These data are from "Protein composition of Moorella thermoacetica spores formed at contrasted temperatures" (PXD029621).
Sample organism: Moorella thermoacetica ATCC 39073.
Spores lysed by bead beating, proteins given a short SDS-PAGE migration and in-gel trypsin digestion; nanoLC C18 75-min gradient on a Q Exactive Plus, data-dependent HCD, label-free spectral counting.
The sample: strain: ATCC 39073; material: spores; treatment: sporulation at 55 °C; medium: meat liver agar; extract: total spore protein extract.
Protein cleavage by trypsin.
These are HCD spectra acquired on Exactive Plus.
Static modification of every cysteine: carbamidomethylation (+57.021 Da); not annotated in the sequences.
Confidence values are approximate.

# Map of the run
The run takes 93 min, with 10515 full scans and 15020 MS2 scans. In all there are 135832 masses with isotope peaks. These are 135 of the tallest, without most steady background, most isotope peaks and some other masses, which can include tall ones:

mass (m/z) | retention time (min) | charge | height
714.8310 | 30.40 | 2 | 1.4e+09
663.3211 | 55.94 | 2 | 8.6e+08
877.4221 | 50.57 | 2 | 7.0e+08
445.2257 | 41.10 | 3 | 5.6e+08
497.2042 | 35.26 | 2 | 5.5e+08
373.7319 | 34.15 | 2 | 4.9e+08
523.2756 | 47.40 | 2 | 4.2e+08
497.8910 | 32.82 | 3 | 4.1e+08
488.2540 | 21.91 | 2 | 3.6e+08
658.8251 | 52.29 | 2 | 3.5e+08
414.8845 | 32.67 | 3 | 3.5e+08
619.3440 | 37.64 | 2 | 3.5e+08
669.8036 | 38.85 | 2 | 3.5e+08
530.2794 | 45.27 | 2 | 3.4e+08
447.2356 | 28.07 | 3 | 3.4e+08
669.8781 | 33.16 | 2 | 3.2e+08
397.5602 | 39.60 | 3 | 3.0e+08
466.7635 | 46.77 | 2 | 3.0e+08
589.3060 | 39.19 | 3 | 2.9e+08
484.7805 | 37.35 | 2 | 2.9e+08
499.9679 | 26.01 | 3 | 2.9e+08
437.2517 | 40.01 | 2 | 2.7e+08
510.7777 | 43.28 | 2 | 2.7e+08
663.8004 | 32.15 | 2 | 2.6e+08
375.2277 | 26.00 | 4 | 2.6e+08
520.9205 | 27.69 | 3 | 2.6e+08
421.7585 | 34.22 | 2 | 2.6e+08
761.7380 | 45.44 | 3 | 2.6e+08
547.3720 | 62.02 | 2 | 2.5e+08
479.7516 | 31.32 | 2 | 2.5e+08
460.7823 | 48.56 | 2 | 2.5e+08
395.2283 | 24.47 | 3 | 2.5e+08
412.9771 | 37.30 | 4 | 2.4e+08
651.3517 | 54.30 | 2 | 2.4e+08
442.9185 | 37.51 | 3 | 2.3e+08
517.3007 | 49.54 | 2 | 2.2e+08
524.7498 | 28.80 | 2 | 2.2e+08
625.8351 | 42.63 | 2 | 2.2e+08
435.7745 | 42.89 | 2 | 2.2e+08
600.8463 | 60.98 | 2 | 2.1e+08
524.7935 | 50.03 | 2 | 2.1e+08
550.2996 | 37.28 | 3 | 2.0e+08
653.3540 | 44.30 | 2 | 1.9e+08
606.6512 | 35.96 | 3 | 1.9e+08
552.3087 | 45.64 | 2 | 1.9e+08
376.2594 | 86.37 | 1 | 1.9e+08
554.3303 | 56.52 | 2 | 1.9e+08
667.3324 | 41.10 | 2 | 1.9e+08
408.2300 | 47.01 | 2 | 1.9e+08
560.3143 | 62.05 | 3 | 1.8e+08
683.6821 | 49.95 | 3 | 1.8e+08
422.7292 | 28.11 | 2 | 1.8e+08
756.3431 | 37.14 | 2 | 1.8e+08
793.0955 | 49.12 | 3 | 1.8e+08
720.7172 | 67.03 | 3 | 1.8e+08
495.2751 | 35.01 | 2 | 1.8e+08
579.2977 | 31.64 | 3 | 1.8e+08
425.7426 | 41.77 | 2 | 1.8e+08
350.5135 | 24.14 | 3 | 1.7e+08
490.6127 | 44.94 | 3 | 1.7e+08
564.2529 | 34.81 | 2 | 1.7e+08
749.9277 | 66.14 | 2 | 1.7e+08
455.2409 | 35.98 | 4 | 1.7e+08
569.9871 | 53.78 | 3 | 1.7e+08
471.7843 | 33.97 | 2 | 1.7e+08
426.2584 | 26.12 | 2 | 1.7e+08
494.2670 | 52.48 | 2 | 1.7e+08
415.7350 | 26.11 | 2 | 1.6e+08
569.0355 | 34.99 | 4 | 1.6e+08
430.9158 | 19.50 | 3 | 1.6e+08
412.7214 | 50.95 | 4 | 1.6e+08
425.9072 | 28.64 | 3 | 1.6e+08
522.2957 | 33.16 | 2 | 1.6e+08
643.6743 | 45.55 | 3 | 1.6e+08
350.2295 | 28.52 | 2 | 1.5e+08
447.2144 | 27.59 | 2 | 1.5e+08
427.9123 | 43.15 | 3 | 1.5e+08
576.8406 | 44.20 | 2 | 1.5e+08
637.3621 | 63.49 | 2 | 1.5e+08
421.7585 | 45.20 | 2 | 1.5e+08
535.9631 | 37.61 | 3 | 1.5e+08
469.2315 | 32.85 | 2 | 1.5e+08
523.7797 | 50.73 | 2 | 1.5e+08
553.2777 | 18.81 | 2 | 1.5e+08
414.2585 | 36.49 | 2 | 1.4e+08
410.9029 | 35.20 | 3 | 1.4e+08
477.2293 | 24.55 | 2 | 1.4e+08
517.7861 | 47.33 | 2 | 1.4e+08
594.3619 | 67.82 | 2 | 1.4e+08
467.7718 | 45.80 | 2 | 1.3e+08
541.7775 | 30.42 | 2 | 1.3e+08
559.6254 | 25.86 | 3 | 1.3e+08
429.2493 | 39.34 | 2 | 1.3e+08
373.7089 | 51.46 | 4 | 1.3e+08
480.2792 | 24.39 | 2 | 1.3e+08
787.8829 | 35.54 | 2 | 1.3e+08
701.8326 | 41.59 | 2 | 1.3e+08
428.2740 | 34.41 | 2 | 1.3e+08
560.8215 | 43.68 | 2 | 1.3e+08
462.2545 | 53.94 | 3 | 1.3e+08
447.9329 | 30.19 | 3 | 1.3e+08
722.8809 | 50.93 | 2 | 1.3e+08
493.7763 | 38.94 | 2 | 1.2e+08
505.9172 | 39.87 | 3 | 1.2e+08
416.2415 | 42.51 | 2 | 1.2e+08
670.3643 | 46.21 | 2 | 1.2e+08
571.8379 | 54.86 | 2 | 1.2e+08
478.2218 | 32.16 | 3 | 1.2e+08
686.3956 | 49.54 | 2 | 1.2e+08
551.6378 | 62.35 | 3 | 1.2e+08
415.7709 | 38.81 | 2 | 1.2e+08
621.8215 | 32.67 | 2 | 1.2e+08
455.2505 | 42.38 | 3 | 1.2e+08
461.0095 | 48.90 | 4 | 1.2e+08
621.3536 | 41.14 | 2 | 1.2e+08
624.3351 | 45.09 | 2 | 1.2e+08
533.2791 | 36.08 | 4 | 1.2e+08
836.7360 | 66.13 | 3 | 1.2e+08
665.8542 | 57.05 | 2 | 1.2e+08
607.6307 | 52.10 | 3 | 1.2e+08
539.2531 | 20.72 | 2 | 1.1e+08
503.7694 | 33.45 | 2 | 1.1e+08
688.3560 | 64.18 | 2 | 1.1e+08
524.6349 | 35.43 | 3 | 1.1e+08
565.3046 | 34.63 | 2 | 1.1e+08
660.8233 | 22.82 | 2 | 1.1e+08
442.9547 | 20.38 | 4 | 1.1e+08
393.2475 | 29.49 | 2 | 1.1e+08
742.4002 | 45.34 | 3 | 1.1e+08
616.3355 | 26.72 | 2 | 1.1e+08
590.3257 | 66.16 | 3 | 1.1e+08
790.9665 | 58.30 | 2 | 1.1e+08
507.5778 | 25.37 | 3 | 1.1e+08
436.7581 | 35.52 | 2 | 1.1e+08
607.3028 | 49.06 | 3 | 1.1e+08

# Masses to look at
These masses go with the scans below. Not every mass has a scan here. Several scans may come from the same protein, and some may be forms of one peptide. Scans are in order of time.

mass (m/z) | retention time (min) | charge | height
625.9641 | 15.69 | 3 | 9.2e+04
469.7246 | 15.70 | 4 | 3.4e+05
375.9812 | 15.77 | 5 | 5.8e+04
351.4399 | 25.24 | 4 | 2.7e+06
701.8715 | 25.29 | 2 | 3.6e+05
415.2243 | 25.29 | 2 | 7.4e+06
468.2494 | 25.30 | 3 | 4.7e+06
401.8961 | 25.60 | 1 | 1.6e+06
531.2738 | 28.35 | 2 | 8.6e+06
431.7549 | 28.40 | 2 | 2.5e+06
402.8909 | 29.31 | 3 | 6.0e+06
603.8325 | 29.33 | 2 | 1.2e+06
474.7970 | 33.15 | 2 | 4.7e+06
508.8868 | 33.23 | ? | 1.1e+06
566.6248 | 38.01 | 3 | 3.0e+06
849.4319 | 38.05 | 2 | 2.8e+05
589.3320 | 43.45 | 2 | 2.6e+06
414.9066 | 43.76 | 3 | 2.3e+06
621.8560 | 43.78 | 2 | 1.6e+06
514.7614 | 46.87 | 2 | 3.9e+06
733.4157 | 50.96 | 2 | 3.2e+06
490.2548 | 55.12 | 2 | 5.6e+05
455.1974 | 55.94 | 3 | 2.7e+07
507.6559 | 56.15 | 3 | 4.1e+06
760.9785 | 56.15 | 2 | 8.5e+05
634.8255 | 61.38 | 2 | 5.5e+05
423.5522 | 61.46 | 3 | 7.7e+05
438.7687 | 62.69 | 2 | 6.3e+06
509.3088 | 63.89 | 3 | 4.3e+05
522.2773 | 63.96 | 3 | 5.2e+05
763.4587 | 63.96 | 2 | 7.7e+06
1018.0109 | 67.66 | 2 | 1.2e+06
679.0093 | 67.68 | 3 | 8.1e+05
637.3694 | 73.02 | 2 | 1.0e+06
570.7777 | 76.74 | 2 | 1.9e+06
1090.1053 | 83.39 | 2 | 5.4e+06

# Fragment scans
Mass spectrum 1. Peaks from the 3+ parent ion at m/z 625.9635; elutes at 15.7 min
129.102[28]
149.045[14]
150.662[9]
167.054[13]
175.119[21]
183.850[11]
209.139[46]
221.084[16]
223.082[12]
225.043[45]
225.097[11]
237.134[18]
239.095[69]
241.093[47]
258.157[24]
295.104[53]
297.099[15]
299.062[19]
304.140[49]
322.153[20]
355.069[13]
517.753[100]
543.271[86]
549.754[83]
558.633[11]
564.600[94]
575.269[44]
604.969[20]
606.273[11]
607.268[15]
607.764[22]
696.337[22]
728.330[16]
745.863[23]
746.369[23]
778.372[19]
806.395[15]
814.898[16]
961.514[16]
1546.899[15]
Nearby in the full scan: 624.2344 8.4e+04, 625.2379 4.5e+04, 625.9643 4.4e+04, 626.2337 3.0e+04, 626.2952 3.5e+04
Fragment assignments: 175.119 (y1 +R); 549.754 (y8++); 607.268 (y9++ +D); 728.330 (y11++ +NK); 564.600 (y13+++ +HV); 322.153 (b3 +SPH); 778.372 (b7); 258.157 (y2-CH4SO); 517.753 (y8-CH4SO++); 575.269 (y9-CH4SO++); 696.337 (y11-CH4SO++); 304.140 (b3-H2O); 607.764 (y9++ 13C)
Match: SPHVNKDSREQFEM(+15.99)R
Certainty: 90%
Source protein: Small ribosomal subunit protein uS10 (rpsJ, Q2RFP6)

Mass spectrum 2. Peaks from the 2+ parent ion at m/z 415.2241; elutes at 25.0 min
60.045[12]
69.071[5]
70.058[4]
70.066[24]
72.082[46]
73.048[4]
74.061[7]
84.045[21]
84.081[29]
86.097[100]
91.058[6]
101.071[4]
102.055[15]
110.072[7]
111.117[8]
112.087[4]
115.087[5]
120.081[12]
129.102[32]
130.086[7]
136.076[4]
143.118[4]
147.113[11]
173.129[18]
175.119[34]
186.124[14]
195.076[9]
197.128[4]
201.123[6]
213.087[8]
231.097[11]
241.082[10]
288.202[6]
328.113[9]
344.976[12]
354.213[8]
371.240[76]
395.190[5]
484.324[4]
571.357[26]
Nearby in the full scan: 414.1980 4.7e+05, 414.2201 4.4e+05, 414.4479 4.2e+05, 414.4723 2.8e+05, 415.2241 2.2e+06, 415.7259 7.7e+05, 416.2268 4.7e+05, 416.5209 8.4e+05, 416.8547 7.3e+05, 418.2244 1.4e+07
Fragment assignments: 175.119 (y1 +R); 371.240 (y3 +PV); 484.324 (y4 +L); 571.357 (y5 +S); 354.213 (y3-NH3); 241.082 (b2-H2O); 328.113 (b3-H2O); 102.055 (a1); 231.097 (a2); 173.129 (SL-CO internal); 197.128 (PV internal); 201.123 (SL internal); 60.045 (S immonium); 70.066 (P immonium); 72.082 (V immonium); 84.045 (E-H2O immonium); 86.097 (L/I immonium); 112.087 (R-NH3 immonium)
Match: EESLPVR
Certainty: 99%
Source protein: Extradiol ring-cleavage dioxygenase, class III enzyme, subunit B (Moth_2295, Q2RG57)

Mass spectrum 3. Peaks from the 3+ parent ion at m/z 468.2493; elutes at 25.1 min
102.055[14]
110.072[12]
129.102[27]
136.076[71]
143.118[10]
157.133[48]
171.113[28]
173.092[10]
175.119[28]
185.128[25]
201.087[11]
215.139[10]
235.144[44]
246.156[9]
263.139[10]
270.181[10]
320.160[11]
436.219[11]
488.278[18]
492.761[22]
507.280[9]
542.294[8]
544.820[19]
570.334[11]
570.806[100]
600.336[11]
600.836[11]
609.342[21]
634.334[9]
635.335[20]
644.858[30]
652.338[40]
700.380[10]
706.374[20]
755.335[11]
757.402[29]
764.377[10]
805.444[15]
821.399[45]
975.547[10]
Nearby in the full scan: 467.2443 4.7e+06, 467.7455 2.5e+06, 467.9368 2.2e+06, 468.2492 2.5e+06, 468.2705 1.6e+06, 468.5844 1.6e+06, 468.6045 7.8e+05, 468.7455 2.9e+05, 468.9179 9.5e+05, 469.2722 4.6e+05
Fragment assignments: 175.119 (y1 +R); 436.219 (y7++); 492.761 (y8++ +I); 542.294 (y9++ +V); 570.806 (y10++ +G); 652.338 (y11++ +Y); 263.139 (b2 +VY); 320.160 (b3 +G); 755.335 (y6-NH3); 235.144 (a2); 270.181 (GVI internal); 110.072 (H immonium); 136.076 (Y immonium)
Match: VYGVIVSCGHRR
Certainty: 99%
Source protein: Extradiol ring-cleavage dioxygenase, class III enzyme, subunit B (Moth_2295, Q2RG57)

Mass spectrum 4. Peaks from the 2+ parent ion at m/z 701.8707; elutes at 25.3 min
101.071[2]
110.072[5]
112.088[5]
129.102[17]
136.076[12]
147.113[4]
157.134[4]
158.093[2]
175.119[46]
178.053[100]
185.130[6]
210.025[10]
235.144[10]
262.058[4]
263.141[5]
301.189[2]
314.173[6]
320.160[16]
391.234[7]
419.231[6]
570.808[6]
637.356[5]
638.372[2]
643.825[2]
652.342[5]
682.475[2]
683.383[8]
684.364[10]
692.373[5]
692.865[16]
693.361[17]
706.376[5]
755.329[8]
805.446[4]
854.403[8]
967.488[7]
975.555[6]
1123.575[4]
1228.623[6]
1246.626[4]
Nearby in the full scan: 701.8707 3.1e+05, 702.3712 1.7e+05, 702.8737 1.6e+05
Same neutral mass as scan 3, in a different charge state and at about the same time. Recurring here: that scan's b2, b3, y1, y10++ and y11++.
Fragment assignments: 175.119 (y1 +R); 570.808 (y10++); 652.342 (y11++ +Y); 263.141 (b2 +VY); 320.160 (b3 +G); 419.231 (b4 +V); 1228.623 (b11); 158.093 (y1-NH3); 755.329 (y6-NH3); 854.403 (y7-NH3); 967.488 (y8-NH3); 1123.575 (y10-NH3); 643.825 (y11-NH3++); 235.144 (a2); 391.234 (a4); 692.865 (precursor-H2O++); 693.361 (precursor-NH3++); 110.072 (H immonium); 112.088 (R-NH3 immonium); 136.076 (Y immonium)
Match: VYGVIVSCGHRR
Certainty: 90%
Source protein: Extradiol ring-cleavage dioxygenase, class III enzyme, subunit B (Moth_2295, Q2RG57)

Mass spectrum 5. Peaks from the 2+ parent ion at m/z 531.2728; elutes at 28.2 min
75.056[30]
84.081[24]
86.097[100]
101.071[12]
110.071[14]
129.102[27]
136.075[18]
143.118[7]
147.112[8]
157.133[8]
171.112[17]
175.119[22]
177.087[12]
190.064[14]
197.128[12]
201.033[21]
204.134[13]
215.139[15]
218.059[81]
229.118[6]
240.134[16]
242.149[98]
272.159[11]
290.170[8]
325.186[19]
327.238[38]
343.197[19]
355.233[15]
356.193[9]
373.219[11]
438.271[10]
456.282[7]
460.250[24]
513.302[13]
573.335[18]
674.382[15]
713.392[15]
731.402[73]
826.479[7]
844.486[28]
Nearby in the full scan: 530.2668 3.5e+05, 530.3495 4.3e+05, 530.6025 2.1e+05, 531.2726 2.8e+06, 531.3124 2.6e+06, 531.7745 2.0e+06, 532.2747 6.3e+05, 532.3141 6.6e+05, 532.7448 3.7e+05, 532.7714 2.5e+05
Fragment assignments: 175.119 (y1 +R); 373.219 (y3 +PT); 460.250 (y4 +S); 573.335 (y5 +I); 674.382 (y6 +T); 731.402 (y7 +G); 844.486 (y8 +I); 218.059 (b2 +GC); 356.193 (y3-NH3); 713.392 (y7-H2O); 826.479 (y8-H2O); 190.064 (a2); 143.118 (IG-CO internal); 171.112 (IG internal); 197.128 (TI-H2O internal); 215.139 (TI internal); 272.159 (IGT internal); 86.097 (L/I immonium)
Match: GCIGTISPTR
Certainty: 99%
Source protein: Extradiol ring-cleavage dioxygenase, class III enzyme, subunit B (Moth_2295, Q2RG57)

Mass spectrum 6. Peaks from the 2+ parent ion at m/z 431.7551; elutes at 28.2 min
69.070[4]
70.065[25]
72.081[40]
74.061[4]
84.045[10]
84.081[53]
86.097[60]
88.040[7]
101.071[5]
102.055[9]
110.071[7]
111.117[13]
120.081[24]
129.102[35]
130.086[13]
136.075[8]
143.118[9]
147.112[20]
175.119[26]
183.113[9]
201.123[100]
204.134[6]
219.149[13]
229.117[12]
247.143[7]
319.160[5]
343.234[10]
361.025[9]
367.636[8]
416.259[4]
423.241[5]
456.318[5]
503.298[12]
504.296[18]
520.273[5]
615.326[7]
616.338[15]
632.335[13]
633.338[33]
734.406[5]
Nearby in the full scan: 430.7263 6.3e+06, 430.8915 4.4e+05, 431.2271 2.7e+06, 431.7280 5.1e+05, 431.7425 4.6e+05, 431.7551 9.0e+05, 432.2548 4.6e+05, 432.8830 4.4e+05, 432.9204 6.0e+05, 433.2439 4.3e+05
Fragment assignments: 147.112 (y1 +K); 343.234 (y3 +PV); 456.318 (y4 +L); 734.406 (y6 +YD); 520.273 (b4); 129.102 (y1-H2O); 130.086 (y1-NH3); 423.241 (precursor-NH3++); 70.065 (P immonium); 72.081 (V immonium); 84.081 (K-NH3 immonium); 86.097 (L/I immonium); 88.040 (D immonium); 136.075 (Y immonium)
Match: KYDLPVK
Certainty: 99%
Source protein: Leucine--tRNA ligase (leuS, Q2RKZ1)

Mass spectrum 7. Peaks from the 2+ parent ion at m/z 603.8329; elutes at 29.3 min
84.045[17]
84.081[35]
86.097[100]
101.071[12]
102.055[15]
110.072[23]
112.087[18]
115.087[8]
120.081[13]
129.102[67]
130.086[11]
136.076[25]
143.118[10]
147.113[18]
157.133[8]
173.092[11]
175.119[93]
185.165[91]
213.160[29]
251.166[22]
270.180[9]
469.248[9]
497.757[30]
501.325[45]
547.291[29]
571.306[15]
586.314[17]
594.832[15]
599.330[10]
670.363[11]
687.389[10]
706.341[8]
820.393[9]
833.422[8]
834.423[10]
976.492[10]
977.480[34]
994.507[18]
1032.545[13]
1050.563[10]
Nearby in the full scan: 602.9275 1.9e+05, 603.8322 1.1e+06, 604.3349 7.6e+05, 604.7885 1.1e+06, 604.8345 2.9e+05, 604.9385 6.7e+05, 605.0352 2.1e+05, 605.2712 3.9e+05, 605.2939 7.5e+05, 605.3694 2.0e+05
Fragment assignments: 175.119 (y1 +R); 501.325 (y4 +AVR); 687.389 (y6 +AD); 469.248 (y8++ +SY); 994.507 (y9 +G); 497.757 (y9++); 547.291 (y10++ +V); 213.160 (b2 +LV); 270.180 (b3 +G); 706.341 (b7); 1032.545 (b10 +AVR); 599.330 (y5-NH3); 670.363 (y6-NH3); 833.422 (y7-NH3); 976.492 (y9-H2O); 977.480 (y9-NH3); 185.165 (a2); 594.832 (precursor-H2O++); 86.097 (L/I immonium); 112.087 (R-NH3 immonium); 136.076 (Y immonium)
Match: LVGSYADAVRR
Certainty: 99%
Source protein: Leucine--tRNA ligase (leuS, Q2RKZ1)

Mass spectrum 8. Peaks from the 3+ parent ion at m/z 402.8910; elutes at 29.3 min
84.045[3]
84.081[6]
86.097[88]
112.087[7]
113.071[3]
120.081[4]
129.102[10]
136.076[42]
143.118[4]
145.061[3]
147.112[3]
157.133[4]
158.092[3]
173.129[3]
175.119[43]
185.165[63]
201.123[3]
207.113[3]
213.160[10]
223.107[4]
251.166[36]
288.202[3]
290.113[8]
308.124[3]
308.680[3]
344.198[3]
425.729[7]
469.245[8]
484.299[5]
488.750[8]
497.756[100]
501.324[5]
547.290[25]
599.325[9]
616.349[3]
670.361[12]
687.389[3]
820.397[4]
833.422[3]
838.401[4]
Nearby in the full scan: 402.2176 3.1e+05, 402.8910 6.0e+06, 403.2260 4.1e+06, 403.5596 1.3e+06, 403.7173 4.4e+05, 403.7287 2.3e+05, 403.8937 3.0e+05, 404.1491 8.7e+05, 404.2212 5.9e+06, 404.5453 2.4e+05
The same neutral mass as scan 7, in a different charge state and at about the same time. Shared peaks include that scan's b2, y1, y4, y6, y8++, y9++ and y10++.
Fragment assignments: 175.119 (y1 +R); 501.324 (y4 +AVR); 251.166 (y4++); 616.349 (y5 +D); 308.680 (y5++); 687.389 (y6 +A); 344.198 (y6++); 425.729 (y7++ +Y); 469.245 (y8++ +S); 497.756 (y9++ +G); 547.290 (y10++ +V); 213.160 (b2 +LV); 158.092 (y1-NH3); 484.299 (y4-NH3); 599.325 (y5-NH3); 670.361 (y6-NH3); 833.422 (y7-NH3); 488.750 (y9-H2O++); 185.165 (a2); 145.061 (GS internal); 290.113 (GSY-H2O internal); 308.124 (GSY internal); 86.097 (L/I immonium); 112.087 (R-NH3 immonium); 136.076 (Y immonium)
Match: LVGSYADAVRR
Certainty: 99%
Source protein: Leucine--tRNA ligase (leuS, Q2RKZ1)

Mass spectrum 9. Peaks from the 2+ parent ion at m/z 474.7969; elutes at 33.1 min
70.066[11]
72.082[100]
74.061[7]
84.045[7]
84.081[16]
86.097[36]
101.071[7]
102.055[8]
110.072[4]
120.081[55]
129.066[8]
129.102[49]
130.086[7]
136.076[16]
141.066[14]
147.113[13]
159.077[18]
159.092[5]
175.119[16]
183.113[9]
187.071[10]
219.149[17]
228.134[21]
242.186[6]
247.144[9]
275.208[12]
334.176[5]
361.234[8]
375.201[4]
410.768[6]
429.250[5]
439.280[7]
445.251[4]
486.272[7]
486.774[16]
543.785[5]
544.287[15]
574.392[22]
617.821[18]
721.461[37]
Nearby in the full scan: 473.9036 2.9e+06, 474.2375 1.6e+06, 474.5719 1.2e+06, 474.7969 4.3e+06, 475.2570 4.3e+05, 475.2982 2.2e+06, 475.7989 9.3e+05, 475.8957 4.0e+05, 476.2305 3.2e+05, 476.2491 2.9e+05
Fragment assignments: 147.113 (y1 +K); 275.208 (y2 +K); 574.392 (y5 +VSL); 721.461 (y6 +F); 361.234 (y6++); 410.768 (y7++ +V); 439.280 (y8++ +G); 129.066 (b2 +AG); 228.134 (b3 +V); 375.201 (b4 +F); 129.102 (y1-H2O); 130.086 (y1-NH3); 101.071 (a2); 219.149 (VF-CO internal); 242.186 (LK internal); 247.144 (VF internal); 334.176 (FVS internal); 72.082 (V immonium); 84.081 (K-NH3 immonium); 86.097 (L/I immonium); 120.081 (F immonium)
Match: AGVFVSLKK
Certainty: 99%
Source protein: Extradiol ring-cleavage dioxygenase, class III enzyme, subunit B (Moth_2295, Q2RG57)

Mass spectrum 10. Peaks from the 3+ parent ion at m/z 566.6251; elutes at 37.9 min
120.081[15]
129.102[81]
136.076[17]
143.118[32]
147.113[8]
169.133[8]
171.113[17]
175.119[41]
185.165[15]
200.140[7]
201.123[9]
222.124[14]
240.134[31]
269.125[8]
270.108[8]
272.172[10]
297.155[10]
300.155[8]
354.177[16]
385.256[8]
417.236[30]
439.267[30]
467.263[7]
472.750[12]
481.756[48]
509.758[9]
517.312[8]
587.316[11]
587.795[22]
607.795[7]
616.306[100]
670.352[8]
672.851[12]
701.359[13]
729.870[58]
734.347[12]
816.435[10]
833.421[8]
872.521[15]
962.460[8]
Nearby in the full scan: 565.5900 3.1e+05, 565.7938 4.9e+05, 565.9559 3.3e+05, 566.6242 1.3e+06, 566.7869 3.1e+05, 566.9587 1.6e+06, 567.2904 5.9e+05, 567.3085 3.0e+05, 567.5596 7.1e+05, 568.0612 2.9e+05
Fragment assignments: 175.119 (y1 +R); 417.236 (y6++); 481.756 (y7++ +E); 587.795 (y9++ +PD); 616.306 (y10++ +G); 672.851 (y11++ +I); 701.359 (y12++ +G); 729.870 (y13++ +G); 240.134 (b2 +(-17.03)-QK); 297.155 (b3 +G); 354.177 (b4 +G); 467.263 (b5 +I); 962.460 (b10); 816.435 (y6-NH3); 472.750 (y7-H2O++); 607.795 (y10-NH3++); 222.124 (b2-H2O); 439.267 (a5); 143.118 (GI-CO internal); 171.113 (GI internal); 270.108 (GPD internal); 136.076 (Y immonium)
Match: (-17.03)-QKGGIGPDEPYRLER
Certainty: 99%
Source protein: Extradiol ring-cleavage dioxygenase, class III enzyme, subunit B (Moth_2295, Q2RG57)

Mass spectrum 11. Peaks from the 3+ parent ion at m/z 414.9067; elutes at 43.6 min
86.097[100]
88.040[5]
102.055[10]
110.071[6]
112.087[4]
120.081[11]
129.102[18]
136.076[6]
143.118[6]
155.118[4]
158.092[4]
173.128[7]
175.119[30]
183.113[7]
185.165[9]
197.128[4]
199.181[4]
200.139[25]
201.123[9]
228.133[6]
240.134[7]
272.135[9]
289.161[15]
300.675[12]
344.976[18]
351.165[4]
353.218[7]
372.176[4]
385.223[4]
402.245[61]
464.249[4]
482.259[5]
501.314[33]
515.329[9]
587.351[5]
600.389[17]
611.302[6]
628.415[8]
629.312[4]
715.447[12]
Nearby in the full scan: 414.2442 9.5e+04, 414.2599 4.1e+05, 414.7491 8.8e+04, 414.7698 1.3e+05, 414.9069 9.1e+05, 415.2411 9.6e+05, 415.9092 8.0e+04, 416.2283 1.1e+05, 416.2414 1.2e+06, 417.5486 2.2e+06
Fragment assignments: 175.119 (y1 +R); 289.161 (y2 +N); 402.245 (y3 +L); 501.314 (y4 +V); 629.312 (b5); 158.092 (y1-NH3); 272.135 (y2-NH3); 385.223 (y3-NH3); 240.134 (b2-H2O); 353.218 (b3-H2O); 482.259 (b4-H2O); 611.302 (b5-H2O); 102.055 (a1); 200.139 (LN-CO internal); 228.133 (LN internal); 372.176 (IEE internal); 86.097 (L/I immonium); 112.087 (R-NH3 immonium)
Match: EKIEELVLNR
Certainty: 99%
Source protein: Leucine--tRNA ligase (leuS, Q2RKZ1)

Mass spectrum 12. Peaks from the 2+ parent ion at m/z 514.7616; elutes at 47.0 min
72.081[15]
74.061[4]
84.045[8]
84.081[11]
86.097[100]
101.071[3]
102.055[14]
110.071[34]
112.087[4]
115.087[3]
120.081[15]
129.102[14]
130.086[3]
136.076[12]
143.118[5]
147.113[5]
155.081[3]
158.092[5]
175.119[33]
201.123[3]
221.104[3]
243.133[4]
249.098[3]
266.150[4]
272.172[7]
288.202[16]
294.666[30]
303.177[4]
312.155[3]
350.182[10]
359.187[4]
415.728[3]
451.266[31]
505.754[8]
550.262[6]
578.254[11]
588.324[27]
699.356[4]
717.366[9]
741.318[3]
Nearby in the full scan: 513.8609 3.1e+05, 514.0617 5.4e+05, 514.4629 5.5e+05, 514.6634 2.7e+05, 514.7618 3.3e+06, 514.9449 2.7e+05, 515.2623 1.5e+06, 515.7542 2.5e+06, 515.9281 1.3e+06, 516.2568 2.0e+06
Fragment assignments: 175.119 (y1 +R); 288.202 (y2 +L); 451.266 (y3 +Y); 588.324 (y4 +H); 294.666 (y4++); 717.366 (y5 +E); 359.187 (y5++); 415.728 (y6++ +L); 312.155 (b3 +(-17.03)-QSL); 578.254 (b5 +EH); 741.318 (b6 +Y); 158.092 (y1-NH3); 699.356 (y5-H2O); 350.182 (y5-H2O++); 84.045 (a1); 550.262 (a5); 505.754 (precursor-H2O++); 201.123 (SL internal); 243.133 (LE internal); 86.097 (L/I immonium); 101.071 (Q immonium); 102.055 (E immonium); 110.071 (H immonium); 112.087 (R-NH3 immonium); 136.076 (Y immonium)
Match: (-17.03)-QSLEHYLR
Certainty: 99%
Source protein: Extradiol ring-cleavage dioxygenase, class III enzyme, subunit B (Moth_2295, Q2RG57)

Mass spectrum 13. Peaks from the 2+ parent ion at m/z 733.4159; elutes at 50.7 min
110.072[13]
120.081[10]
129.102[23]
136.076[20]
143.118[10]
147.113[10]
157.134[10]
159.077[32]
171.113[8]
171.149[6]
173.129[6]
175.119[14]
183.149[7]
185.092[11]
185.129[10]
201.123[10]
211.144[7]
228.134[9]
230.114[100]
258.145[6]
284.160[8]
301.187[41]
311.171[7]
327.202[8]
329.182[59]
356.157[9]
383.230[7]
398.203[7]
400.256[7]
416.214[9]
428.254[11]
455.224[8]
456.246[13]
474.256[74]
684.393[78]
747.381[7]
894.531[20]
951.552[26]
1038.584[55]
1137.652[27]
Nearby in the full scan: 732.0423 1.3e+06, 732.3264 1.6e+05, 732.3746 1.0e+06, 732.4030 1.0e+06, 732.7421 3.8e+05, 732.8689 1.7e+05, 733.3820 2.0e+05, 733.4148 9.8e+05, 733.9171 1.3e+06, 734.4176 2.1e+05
Fragment assignments: 147.113 (y1 +K); 474.256 (y4 +PTE); 684.393 (y6 +PL); 894.531 (y8 +PI); 951.552 (y9 +G); 1038.584 (y10 +S); 1137.652 (y11 +V); 159.077 (b2 +TG); 230.114 (b3 +A); 329.182 (b4 +V); 428.254 (b5 +V); 129.102 (y1-H2O); 258.145 (y2-H2O); 456.246 (y4-H2O); 311.171 (b4-H2O); 301.187 (a4); 400.256 (a5); 143.118 (AV-CO internal); 171.113 (AV internal); 183.149 (PI-CO internal); 211.144 (PI internal); 228.134 (GAV internal); 327.202 (GAVV internal)
Match: TGAVVSGPIPLPTEK
Certainty: 99%
Source protein: Small ribosomal subunit protein uS10 (rpsJ, Q2RFP6)

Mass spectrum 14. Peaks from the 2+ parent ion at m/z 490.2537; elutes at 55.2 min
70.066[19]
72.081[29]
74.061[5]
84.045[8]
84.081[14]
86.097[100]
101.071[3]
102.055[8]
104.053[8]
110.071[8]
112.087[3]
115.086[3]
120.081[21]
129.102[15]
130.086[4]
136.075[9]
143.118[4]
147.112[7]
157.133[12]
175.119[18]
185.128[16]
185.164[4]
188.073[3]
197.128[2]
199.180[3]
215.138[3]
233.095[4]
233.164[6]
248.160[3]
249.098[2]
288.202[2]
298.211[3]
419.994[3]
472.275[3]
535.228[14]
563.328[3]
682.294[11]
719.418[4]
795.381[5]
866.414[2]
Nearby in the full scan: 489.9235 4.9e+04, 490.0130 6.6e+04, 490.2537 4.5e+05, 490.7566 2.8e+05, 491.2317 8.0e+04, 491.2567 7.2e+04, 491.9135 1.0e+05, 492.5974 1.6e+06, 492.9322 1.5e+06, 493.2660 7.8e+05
Fragment assignments: 175.119 (y1 +R); 535.228 (y5); 682.294 (y6 +F); 795.381 (y7 +L); 866.414 (y8 +A); 185.128 (b2 +LA); 298.211 (b3 +L); 157.133 (a2); 86.097 (L/I immonium); 104.053 (M immonium); 112.087 (R-NH3 immonium); 120.081 (F immonium)
Match: LALFGGMDR
Certainty: 99%
Source protein: 3-hydroxyacyl-[acyl-carrier-protein] dehydratase FabZ (fabZ, Q2RLY7)

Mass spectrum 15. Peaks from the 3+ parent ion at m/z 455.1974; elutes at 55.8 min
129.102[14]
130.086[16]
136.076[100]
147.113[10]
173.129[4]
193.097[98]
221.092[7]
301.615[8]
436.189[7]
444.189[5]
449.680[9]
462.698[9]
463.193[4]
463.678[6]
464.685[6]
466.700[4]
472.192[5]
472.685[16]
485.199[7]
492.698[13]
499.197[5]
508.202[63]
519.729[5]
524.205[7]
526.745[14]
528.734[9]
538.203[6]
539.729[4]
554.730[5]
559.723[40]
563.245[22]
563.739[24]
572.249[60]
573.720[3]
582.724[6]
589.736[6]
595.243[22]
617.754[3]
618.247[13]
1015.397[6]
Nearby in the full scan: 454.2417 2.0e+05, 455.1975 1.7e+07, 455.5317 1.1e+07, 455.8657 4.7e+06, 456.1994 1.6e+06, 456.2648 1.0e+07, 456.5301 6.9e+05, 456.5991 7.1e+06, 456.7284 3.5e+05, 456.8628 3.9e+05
Fragment assignments: -
Match: unassigned

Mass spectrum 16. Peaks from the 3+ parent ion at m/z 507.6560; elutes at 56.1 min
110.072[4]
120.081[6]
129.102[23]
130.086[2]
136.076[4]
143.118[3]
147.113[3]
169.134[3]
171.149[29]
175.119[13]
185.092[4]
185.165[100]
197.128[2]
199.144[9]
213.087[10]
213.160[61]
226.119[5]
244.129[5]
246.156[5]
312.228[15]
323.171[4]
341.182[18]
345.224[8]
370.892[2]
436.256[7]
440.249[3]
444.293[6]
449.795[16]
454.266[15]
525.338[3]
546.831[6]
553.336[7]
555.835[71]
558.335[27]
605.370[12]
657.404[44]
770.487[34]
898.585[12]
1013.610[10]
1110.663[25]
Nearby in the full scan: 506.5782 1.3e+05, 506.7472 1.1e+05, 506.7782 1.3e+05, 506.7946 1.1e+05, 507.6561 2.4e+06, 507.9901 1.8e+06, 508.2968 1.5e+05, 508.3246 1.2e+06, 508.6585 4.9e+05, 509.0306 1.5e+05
Fragment assignments: 175.119 (y1 +R); 246.156 (y2 +A); 345.224 (y3 +V); 444.293 (y4 +V); 558.335 (y5 +N); 657.404 (y6 +V); 770.487 (y7 +L); 898.585 (y8 +K); 449.795 (y8++); 1013.610 (y9 +D); 1110.663 (y10 +P); 555.835 (y10++); 605.370 (y11++ +V); 213.160 (b2 +VI); 312.228 (b3 +V); 546.831 (y10-H2O++); 185.165 (a2); 169.134 (VP-CO internal); 171.149 (VV-CO internal); 185.092 (PD-CO internal); 197.128 (VP internal); 199.144 (VV internal); 213.087 (PD internal); 244.129 (DK internal); 341.182 (PDK internal); 440.249 (VPDK internal); 454.266 (PDKL internal); 553.336 (PDKLV internal)
Match: VIVVPDKLVNVVAR
Certainty: 99%
Source protein: Leucine--tRNA ligase (leuS, Q2RKZ1)

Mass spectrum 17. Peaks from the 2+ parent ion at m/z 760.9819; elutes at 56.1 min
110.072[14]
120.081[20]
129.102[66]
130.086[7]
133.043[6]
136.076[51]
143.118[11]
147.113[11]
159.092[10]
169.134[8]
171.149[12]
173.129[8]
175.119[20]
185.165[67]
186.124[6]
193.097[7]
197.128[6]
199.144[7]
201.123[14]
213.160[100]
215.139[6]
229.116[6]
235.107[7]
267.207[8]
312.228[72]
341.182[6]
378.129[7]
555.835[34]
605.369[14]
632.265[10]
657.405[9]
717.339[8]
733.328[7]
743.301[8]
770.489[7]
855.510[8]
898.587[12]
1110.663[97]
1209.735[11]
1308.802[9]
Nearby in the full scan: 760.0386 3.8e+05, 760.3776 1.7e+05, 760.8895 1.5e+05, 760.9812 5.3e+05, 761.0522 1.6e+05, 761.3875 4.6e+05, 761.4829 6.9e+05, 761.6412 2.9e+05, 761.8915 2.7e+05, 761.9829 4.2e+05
The same neutral mass as scan 16, at another charge and at about the same time. The peaks in common include scan 16's b3, y1, y6, y7, y8, y10, y10++ and y11++.
Fragment assignments: 175.119 (y1 +R); 657.405 (y6); 770.489 (y7 +L); 898.587 (y8 +K); 1110.663 (y10 +PD); 555.835 (y10++); 1209.735 (y11 +V); 605.369 (y11++); 1308.802 (y12 +V); 213.160 (b2 +VI); 312.228 (b3 +V); 185.165 (a2); 169.134 (VP-CO internal); 171.149 (VV-CO internal); 197.128 (VP internal); 199.144 (VV internal); 341.182 (PDK internal)
Match: VIVVPDKLVNVVAR
Certainty: 99%
Source protein: Leucine--tRNA ligase (leuS, Q2RKZ1)

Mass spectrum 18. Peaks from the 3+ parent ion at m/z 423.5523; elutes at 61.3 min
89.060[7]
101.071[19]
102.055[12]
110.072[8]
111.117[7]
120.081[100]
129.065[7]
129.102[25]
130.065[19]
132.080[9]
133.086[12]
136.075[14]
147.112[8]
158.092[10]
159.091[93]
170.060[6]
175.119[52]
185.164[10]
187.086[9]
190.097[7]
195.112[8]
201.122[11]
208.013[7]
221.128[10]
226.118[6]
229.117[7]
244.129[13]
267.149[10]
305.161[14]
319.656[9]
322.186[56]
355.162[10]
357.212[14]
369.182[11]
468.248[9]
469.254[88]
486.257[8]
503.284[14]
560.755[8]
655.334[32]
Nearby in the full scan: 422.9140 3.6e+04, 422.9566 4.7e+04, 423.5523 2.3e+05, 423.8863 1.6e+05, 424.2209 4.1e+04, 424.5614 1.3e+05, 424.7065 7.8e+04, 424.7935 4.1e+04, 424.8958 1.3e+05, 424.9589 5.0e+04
Fragment assignments: 175.119 (y1 +R); 322.186 (y2 +F); 469.254 (y3 +F); 655.334 (y4 +W); 244.129 (b2 +KD); 357.212 (b3 +L); 486.257 (b4 +E); 158.092 (y1-NH3); 305.161 (y2-NH3); 319.656 (y4-NH3++); 226.118 (b2-H2O); 468.248 (b4-H2O); 201.122 (DL-CO internal); 229.117 (DL internal); 101.071 (Q immonium); 102.055 (E immonium); 120.081 (F immonium); 159.091 (W immonium)
Match: KDLEQWFFR
Certainty: 99%
Source protein: Leucine--tRNA ligase (leuS, Q2RKZ1)

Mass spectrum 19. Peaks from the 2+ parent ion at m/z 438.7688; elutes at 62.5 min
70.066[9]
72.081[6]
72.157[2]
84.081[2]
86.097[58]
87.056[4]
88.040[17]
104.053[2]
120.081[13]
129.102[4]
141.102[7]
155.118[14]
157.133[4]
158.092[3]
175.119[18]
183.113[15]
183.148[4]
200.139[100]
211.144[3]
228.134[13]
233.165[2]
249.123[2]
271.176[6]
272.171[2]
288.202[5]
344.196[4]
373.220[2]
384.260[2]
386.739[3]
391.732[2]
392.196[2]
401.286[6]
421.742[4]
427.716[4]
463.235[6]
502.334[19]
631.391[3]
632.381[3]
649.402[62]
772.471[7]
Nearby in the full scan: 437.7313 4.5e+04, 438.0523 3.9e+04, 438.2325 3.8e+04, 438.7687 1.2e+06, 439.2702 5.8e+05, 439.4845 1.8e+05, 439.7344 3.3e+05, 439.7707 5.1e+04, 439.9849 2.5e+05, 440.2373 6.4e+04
Fragment assignments: 175.119 (y1 +R); 288.202 (y2 +L); 401.286 (y3 +I); 502.334 (y4 +T); 649.402 (y5 +F); 228.134 (b2 +NI); 158.092 (y1-NH3); 271.176 (y2-NH3); 384.260 (y3-NH3); 631.391 (y5-H2O); 632.381 (y5-NH3); 87.056 (a1); 200.139 (a2); 249.123 (FT internal); 86.097 (L/I immonium); 120.081 (F immonium)
Match: NIFTILR
Certainty: 99%
Source protein: Small ribosomal subunit protein uS10 (rpsJ, Q2RFP6)

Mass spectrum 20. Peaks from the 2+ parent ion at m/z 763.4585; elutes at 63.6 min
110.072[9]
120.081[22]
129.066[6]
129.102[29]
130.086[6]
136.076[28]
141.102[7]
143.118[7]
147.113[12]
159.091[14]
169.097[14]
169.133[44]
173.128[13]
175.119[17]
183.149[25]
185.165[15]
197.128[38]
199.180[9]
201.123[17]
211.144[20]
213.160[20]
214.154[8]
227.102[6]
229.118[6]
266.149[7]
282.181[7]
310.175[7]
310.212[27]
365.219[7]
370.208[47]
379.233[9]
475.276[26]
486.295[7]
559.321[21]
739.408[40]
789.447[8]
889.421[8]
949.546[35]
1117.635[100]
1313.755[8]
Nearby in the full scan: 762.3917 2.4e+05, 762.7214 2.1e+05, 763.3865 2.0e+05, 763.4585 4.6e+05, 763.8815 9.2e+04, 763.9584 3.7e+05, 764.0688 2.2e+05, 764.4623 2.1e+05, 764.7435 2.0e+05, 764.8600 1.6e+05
Fragment assignments: 175.119 (y1 +R); 739.408 (y7); 370.208 (y7++); 949.546 (y9 +PL); 475.276 (y9++); 1117.635 (y11 +PA); 559.321 (y11++); 1313.755 (y13 +PV); 213.160 (b2 +VL); 310.212 (b3 +P); 185.165 (a2); 129.066 (AG internal); 141.102 (PA-CO internal); 169.097 (PA internal); 169.133 (PV-CO internal); 183.149 (LP-CO internal); 197.128 (PV internal); 211.144 (LP internal); 227.102 (PE internal); 266.149 (PAP internal); 282.181 (APL internal); 365.219 (PVPA internal); 379.233 (PAPL internal)
Match: VLPVPAPLPPELAGR
Certainty: 90%
Source protein: Extradiol ring-cleavage dioxygenase, class III enzyme, subunit B (Moth_2295, Q2RG57)

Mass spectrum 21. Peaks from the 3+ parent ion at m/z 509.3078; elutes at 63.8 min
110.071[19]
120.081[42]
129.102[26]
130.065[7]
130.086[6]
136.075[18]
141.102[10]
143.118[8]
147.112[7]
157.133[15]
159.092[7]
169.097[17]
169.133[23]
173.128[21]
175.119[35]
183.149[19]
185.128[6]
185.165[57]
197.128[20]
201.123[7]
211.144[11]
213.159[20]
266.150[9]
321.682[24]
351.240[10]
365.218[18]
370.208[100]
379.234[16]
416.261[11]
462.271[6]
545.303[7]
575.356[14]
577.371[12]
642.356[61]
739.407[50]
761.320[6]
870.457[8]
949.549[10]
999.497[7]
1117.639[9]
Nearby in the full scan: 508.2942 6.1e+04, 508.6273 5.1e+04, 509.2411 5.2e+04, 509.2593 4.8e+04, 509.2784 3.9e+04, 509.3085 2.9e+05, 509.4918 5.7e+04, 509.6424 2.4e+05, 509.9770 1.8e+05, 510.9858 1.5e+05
The same neutral mass as scan 20, at another charge and at about the same time. Recurring here: that scan's b2, y1, y7, y7++, y9 and y11.
Fragment assignments: 175.119 (y1 +R); 416.261 (y4 +LAG); 545.303 (y5 +E); 642.356 (y6 +P); 321.682 (y6++); 739.407 (y7 +P); 370.208 (y7++); 949.549 (y9 +PL); 1117.639 (y11 +PA); 213.159 (b2 +VL); 577.371 (b6); 185.165 (a2); 141.102 (PA-CO internal); 157.133 (LA-CO internal); 169.097 (PA internal); 169.133 (PV-CO internal); 183.149 (LP-CO internal); 185.128 (LA internal); 197.128 (PV internal); 211.144 (LP internal); 266.150 (PAP internal); 365.218 (PVPA internal); 379.234 (PAPL internal); 462.271 (PVPAP internal); 575.356 (PVPAPL internal)
Match: VLPVPAPLPPELAGR
Certainty: 99%
Source protein: Extradiol ring-cleavage dioxygenase, class III enzyme, subunit B (Moth_2295, Q2RG57)

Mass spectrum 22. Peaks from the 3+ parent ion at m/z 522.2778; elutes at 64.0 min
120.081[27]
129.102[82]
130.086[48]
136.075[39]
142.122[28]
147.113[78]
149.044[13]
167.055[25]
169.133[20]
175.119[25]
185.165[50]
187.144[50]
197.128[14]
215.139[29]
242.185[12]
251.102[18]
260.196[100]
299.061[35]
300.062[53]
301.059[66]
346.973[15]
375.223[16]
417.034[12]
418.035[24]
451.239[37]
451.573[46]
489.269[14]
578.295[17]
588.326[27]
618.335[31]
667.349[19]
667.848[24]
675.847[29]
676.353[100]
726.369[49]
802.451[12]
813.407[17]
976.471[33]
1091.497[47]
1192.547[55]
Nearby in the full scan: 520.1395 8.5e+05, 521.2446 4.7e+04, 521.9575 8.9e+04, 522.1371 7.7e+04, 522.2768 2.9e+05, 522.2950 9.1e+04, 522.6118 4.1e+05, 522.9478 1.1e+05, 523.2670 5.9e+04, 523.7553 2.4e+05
Fragment assignments: 147.113 (y1 +K); 260.196 (y2 +L); 375.223 (y3 +D); 618.335 (y10++); 675.847 (y11++ +D); 726.369 (y12++ +T); 215.139 (b2 +IT); 129.102 (y1-H2O); 130.086 (y1-NH3); 242.185 (y2-H2O); 197.128 (b2-H2O); 187.144 (a2); 136.075 (Y immonium)
Match: ITDYADRLLEDLK
Certainty: 99%
Source protein: Leucine--tRNA ligase (leuS, Q2RKZ1)

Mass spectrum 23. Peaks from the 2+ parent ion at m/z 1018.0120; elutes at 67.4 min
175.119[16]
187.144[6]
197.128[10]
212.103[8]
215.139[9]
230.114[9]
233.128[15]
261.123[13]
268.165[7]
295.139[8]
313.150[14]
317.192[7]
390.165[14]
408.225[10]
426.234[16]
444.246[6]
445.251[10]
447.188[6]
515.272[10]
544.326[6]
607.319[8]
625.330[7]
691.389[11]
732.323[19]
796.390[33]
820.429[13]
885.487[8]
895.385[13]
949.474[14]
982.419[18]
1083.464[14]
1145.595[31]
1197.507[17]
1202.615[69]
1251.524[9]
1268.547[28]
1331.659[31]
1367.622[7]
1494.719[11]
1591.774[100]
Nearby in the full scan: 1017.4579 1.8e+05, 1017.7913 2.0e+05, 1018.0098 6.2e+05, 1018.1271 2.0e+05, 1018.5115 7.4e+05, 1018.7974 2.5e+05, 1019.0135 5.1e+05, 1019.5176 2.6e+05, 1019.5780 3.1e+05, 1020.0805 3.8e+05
Fragment assignments: 175.119 (y1 +R); 317.192 (y3 +AA); 445.251 (y4 +Q); 691.389 (y6 +FV); 820.429 (y7 +E); 949.474 (y8 +E); 1145.595 (y10 +PV); 1202.615 (y11 +G); 1331.659 (y12 +E); 1494.719 (y13 +Y); 1591.774 (y14 +P); 796.390 (y14++); 215.139 (b2 +LT); 444.246 (b5 +AGT); 197.128 (b2-H2O); 268.165 (b3-H2O); 426.234 (b5-H2O); 187.144 (a2); 212.103 (TAG-H2O internal); 230.114 (TAG internal); 233.128 (PY-CO internal); 261.123 (PY internal); 390.165 (PYE internal); 447.188 (PYEG internal)
Match: LTAGTPYEGPVEEFVQAAR
Certainty: 99%
Source protein: Leucine--tRNA ligase (leuS, Q2RKZ1)

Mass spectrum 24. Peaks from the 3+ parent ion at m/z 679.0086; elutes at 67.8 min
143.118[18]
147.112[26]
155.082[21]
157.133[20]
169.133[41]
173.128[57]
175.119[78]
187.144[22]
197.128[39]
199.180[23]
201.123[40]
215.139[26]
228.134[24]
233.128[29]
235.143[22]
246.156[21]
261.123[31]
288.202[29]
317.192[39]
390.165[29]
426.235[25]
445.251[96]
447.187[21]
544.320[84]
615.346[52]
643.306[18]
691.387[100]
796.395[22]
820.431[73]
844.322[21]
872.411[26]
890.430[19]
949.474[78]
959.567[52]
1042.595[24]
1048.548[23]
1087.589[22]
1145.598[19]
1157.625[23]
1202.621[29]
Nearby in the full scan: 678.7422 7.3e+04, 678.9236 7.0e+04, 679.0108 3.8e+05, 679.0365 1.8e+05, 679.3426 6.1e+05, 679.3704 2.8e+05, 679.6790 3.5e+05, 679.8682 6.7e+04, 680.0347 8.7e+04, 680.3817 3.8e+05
Same neutral mass as scan 23, at another charge and at about the same time. Shared peaks include that scan's y3, y4, y6, y7, y8, y10, y11 and y14++.
Fragment assignments: 175.119 (y1 +R); 246.156 (y2 +A); 317.192 (y3 +A); 445.251 (y4 +Q); 544.320 (y5 +V); 691.387 (y6 +F); 820.431 (y7 +E); 949.474 (y8 +E); 1048.548 (y9 +V); 1145.598 (y10 +P); 1202.621 (y11 +G); 796.395 (y14++ +PYE); 215.139 (b2 +LT); 890.430 (b9); 197.128 (b2-H2O); 426.235 (b5-H2O); 872.411 (b9-H2O); 187.144 (a2); 155.082 (GP internal); 228.134 (VQ internal); 233.128 (PY-CO internal); 261.123 (PY internal); 390.165 (PYE internal); 447.187 (PYEG internal); 643.306 (PYEGPV internal)
Match: LTAGTPYEGPVEEFVQAAR
Certainty: 99%
Source protein: Leucine--tRNA ligase (leuS, Q2RKZ1)

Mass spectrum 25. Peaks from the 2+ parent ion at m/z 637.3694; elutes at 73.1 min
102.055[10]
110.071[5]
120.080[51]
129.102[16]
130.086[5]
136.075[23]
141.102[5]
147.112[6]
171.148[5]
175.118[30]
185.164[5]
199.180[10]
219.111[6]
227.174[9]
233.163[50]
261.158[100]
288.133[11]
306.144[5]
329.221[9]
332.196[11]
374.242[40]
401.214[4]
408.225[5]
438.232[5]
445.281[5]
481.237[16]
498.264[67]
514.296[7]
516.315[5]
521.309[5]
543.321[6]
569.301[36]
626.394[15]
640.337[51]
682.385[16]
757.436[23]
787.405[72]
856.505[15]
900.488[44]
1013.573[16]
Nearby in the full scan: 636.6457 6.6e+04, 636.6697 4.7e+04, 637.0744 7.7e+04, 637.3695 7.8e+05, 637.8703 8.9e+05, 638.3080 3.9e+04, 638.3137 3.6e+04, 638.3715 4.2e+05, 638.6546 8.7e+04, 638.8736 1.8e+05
Fragment assignments: 175.118 (y1 +R); 401.214 (y3 +PE); 498.264 (y4 +P); 569.301 (y5 +A); 640.337 (y6 +A); 787.405 (y7 +F); 900.488 (y8 +L); 1013.573 (y9 +I); 261.158 (b2 +LF); 374.242 (b3 +I); 481.237 (y4-NH3); 233.163 (a2); 199.180 (IL-CO internal); 219.111 (FA internal); 227.174 (IL internal); 332.196 (LFA internal); 445.281 (ILFA internal); 521.309 (FILF internal); 102.055 (E immonium); 120.080 (F immonium)
Match: LFILFAAPPER
Certainty: 99%
Source protein: Leucine--tRNA ligase (leuS, Q2RKZ1)
Likely interfering peptide: ASFLVMGPLLAR, charge 2, m/z 637.87; its peaks: 306.144 (b3); 626.394 (y6); 757.436 (y7); 856.505 (y8)

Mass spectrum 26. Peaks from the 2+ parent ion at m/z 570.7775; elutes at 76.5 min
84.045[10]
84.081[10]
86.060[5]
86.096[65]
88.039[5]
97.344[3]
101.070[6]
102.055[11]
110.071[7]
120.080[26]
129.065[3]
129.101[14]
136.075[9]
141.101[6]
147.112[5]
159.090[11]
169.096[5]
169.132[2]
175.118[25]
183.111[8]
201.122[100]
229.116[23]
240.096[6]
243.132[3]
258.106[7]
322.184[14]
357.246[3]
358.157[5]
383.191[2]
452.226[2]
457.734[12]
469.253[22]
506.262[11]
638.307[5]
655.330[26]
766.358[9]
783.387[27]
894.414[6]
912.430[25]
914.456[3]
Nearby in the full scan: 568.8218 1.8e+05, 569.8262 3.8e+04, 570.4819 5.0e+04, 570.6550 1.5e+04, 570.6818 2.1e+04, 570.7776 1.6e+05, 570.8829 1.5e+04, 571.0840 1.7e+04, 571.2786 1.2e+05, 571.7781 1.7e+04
Relative to scan 18, the neutral mass is about 128.09 Da lighter. The peaks in common include scan 18's y1, y2, y3 and y4. Shifted by that mass: scan 18's b3 to 229.116 (b2 here), b4 to 358.157 (b3 here).
Fragment assignments: 175.118 (y1 +R); 322.184 (y2 +F); 469.253 (y3 +F); 655.330 (y4 +W); 783.387 (y5 +Q); 912.430 (y6 +E); 229.116 (b2 +DL); 358.157 (b3 +E); 452.226 (y3-NH3); 638.307 (y4-NH3); 766.358 (y5-NH3); 894.414 (y6-H2O); 88.039 (a1); 201.122 (a2); 240.096 (EQ-H2O internal); 243.132 (LE internal); 258.106 (EQ internal); 84.045 (E-H2O immonium); 86.096 (L/I immonium); 101.070 (Q immonium); 102.055 (E immonium); 120.080 (F immonium); 159.090 (W immonium)
Match: DLEQWFFR
Certainty: 99%
Source protein: Leucine--tRNA ligase (leuS, Q2RKZ1)

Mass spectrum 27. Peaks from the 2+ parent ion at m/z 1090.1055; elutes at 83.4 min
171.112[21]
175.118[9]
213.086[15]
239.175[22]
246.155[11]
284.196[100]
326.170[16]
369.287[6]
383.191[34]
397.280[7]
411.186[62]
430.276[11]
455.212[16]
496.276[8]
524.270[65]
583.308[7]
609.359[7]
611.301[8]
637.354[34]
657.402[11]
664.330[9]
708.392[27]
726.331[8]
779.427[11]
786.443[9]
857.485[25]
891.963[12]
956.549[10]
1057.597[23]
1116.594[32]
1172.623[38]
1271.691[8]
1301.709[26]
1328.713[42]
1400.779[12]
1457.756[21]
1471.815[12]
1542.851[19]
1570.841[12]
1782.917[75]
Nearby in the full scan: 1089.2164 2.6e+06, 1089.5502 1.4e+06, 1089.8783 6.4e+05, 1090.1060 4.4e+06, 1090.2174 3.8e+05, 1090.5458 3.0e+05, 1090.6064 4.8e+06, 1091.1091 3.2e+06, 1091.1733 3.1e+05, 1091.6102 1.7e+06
Fragment assignments: 175.118 (y1 +R); 246.155 (y2 +A); 430.276 (y4 +AI); 657.402 (y6 +QV); 786.443 (y7 +E); 857.485 (y8 +A); 956.549 (y9 +V); 1057.597 (y10 +T); 1172.623 (y11 +D); 1271.691 (y12 +V); 1328.713 (y13 +G); 1457.756 (y14 +E); 1570.841 (y15 +L); 1782.917 (y17 +PD); 891.963 (y17++); 171.112 (b2 +GL); 284.196 (b3 +L); 397.280 (b4 +L); 609.359 (b6 +PD); 369.287 (a4); 213.086 (PD internal); 326.170 (LPD internal); 455.212 (PDLE internal); 611.301 (PDLEGV internal)
Match: GLLLPDLEGVDTVAEQVAIAR
Certainty: 99%
Source protein: Extradiol ring-cleavage dioxygenase, class III enzyme, subunit B (Moth_2295, Q2RG57)

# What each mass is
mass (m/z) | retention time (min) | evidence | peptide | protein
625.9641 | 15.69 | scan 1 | SPHVNKDSREQFEM(+15.99)R | rpsJ
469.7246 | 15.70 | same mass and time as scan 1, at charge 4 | SPHVNKDSREQFEM(+15.99)R | rpsJ
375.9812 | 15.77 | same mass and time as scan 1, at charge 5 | SPHVNKDSREQFEM(+15.99)R | rpsJ
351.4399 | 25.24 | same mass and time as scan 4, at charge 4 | VYGVIVSCGHRR | Extradiol ring-cleavage dioxygenase, class III enzyme, subunit B (Q2RG57)
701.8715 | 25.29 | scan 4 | VYGVIVSCGHRR | Extradiol ring-cleavage dioxygenase, class III enzyme, subunit B (Q2RG57)
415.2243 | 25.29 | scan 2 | EESLPVR | Extradiol ring-cleavage dioxygenase, class III enzyme, subunit B (Q2RG57)
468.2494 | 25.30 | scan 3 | VYGVIVSCGHRR | Extradiol ring-cleavage dioxygenase, class III enzyme, subunit B (Q2RG57)
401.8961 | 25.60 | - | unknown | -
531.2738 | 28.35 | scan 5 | GCIGTISPTR | Extradiol ring-cleavage dioxygenase, class III enzyme, subunit B (Q2RG57)
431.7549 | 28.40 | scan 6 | KYDLPVK | leuS
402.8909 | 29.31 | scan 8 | LVGSYADAVRR | leuS
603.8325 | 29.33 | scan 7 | LVGSYADAVRR | leuS
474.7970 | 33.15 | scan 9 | AGVFVSLKK | Extradiol ring-cleavage dioxygenase, class III enzyme, subunit B (Q2RG57)
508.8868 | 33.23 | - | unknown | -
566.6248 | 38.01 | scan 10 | (-17.03)-QKGGIGPDEPYRLER | Extradiol ring-cleavage dioxygenase, class III enzyme, subunit B (Q2RG57)
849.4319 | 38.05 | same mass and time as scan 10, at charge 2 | (-17.03)-QKGGIGPDEPYRLER | Extradiol ring-cleavage dioxygenase, class III enzyme, subunit B (Q2RG57)
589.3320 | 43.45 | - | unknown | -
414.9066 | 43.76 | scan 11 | EKIEELVLNR | leuS
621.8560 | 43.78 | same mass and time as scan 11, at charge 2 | EKIEELVLNR | leuS
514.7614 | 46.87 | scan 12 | (-17.03)-QSLEHYLR | Extradiol ring-cleavage dioxygenase, class III enzyme, subunit B (Q2RG57)
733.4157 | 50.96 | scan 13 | TGAVVSGPIPLPTEK | rpsJ
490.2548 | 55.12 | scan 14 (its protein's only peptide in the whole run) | LALFGGMDR | fabZ (rests on one peptide)
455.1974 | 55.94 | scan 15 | unknown | -
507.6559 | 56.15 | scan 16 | VIVVPDKLVNVVAR | leuS
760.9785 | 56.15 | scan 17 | VIVVPDKLVNVVAR | leuS
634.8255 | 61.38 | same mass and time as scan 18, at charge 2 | KDLEQWFFR | leuS
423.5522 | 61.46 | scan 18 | KDLEQWFFR | leuS
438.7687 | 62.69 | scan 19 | NIFTILR | rpsJ
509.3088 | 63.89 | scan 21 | VLPVPAPLPPELAGR | Extradiol ring-cleavage dioxygenase, class III enzyme, subunit B (Q2RG57)
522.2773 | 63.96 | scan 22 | ITDYADRLLEDLK | leuS
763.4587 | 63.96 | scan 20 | VLPVPAPLPPELAGR | Extradiol ring-cleavage dioxygenase, class III enzyme, subunit B (Q2RG57)
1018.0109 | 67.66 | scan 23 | LTAGTPYEGPVEEFVQAAR | leuS
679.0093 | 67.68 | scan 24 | LTAGTPYEGPVEEFVQAAR | leuS
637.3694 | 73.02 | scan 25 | LFILFAAPPER | leuS
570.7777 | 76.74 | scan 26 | DLEQWFFR | leuS
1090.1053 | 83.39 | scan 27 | GLLLPDLEGVDTVAEQVAIAR | Extradiol ring-cleavage dioxygenase, class III enzyme, subunit B (Q2RG57)

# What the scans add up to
- Scans 1, 13 and 19: 3 peptides of Small ribosomal subunit protein uS10 (rpsJ, Q2RFP6). These scans cover residues 32-68 of its 102 residues.
- Scans 2, 3, 4, 5, 9, 10, 12, 20, 21 and 27: 8 peptides of Extradiol ring-cleavage dioxygenase, class III enzyme, subunit B (Moth_2295, Q2RG57). These scans cover residues 292-298, 302-309, 313-336, 342-351 and 405-452 of its 459 residues.
- Scans 6, 7, 8, 11, 16, 17, 18, 22, 23, 24, 25 and 26: 9 peptides of Leucine--tRNA ligase (leuS, Q2RKZ1). These scans cover residues 186-207, 271-289, 354-360, 607-617, 639-649, 789-798 and 813-826 of its 829 residues.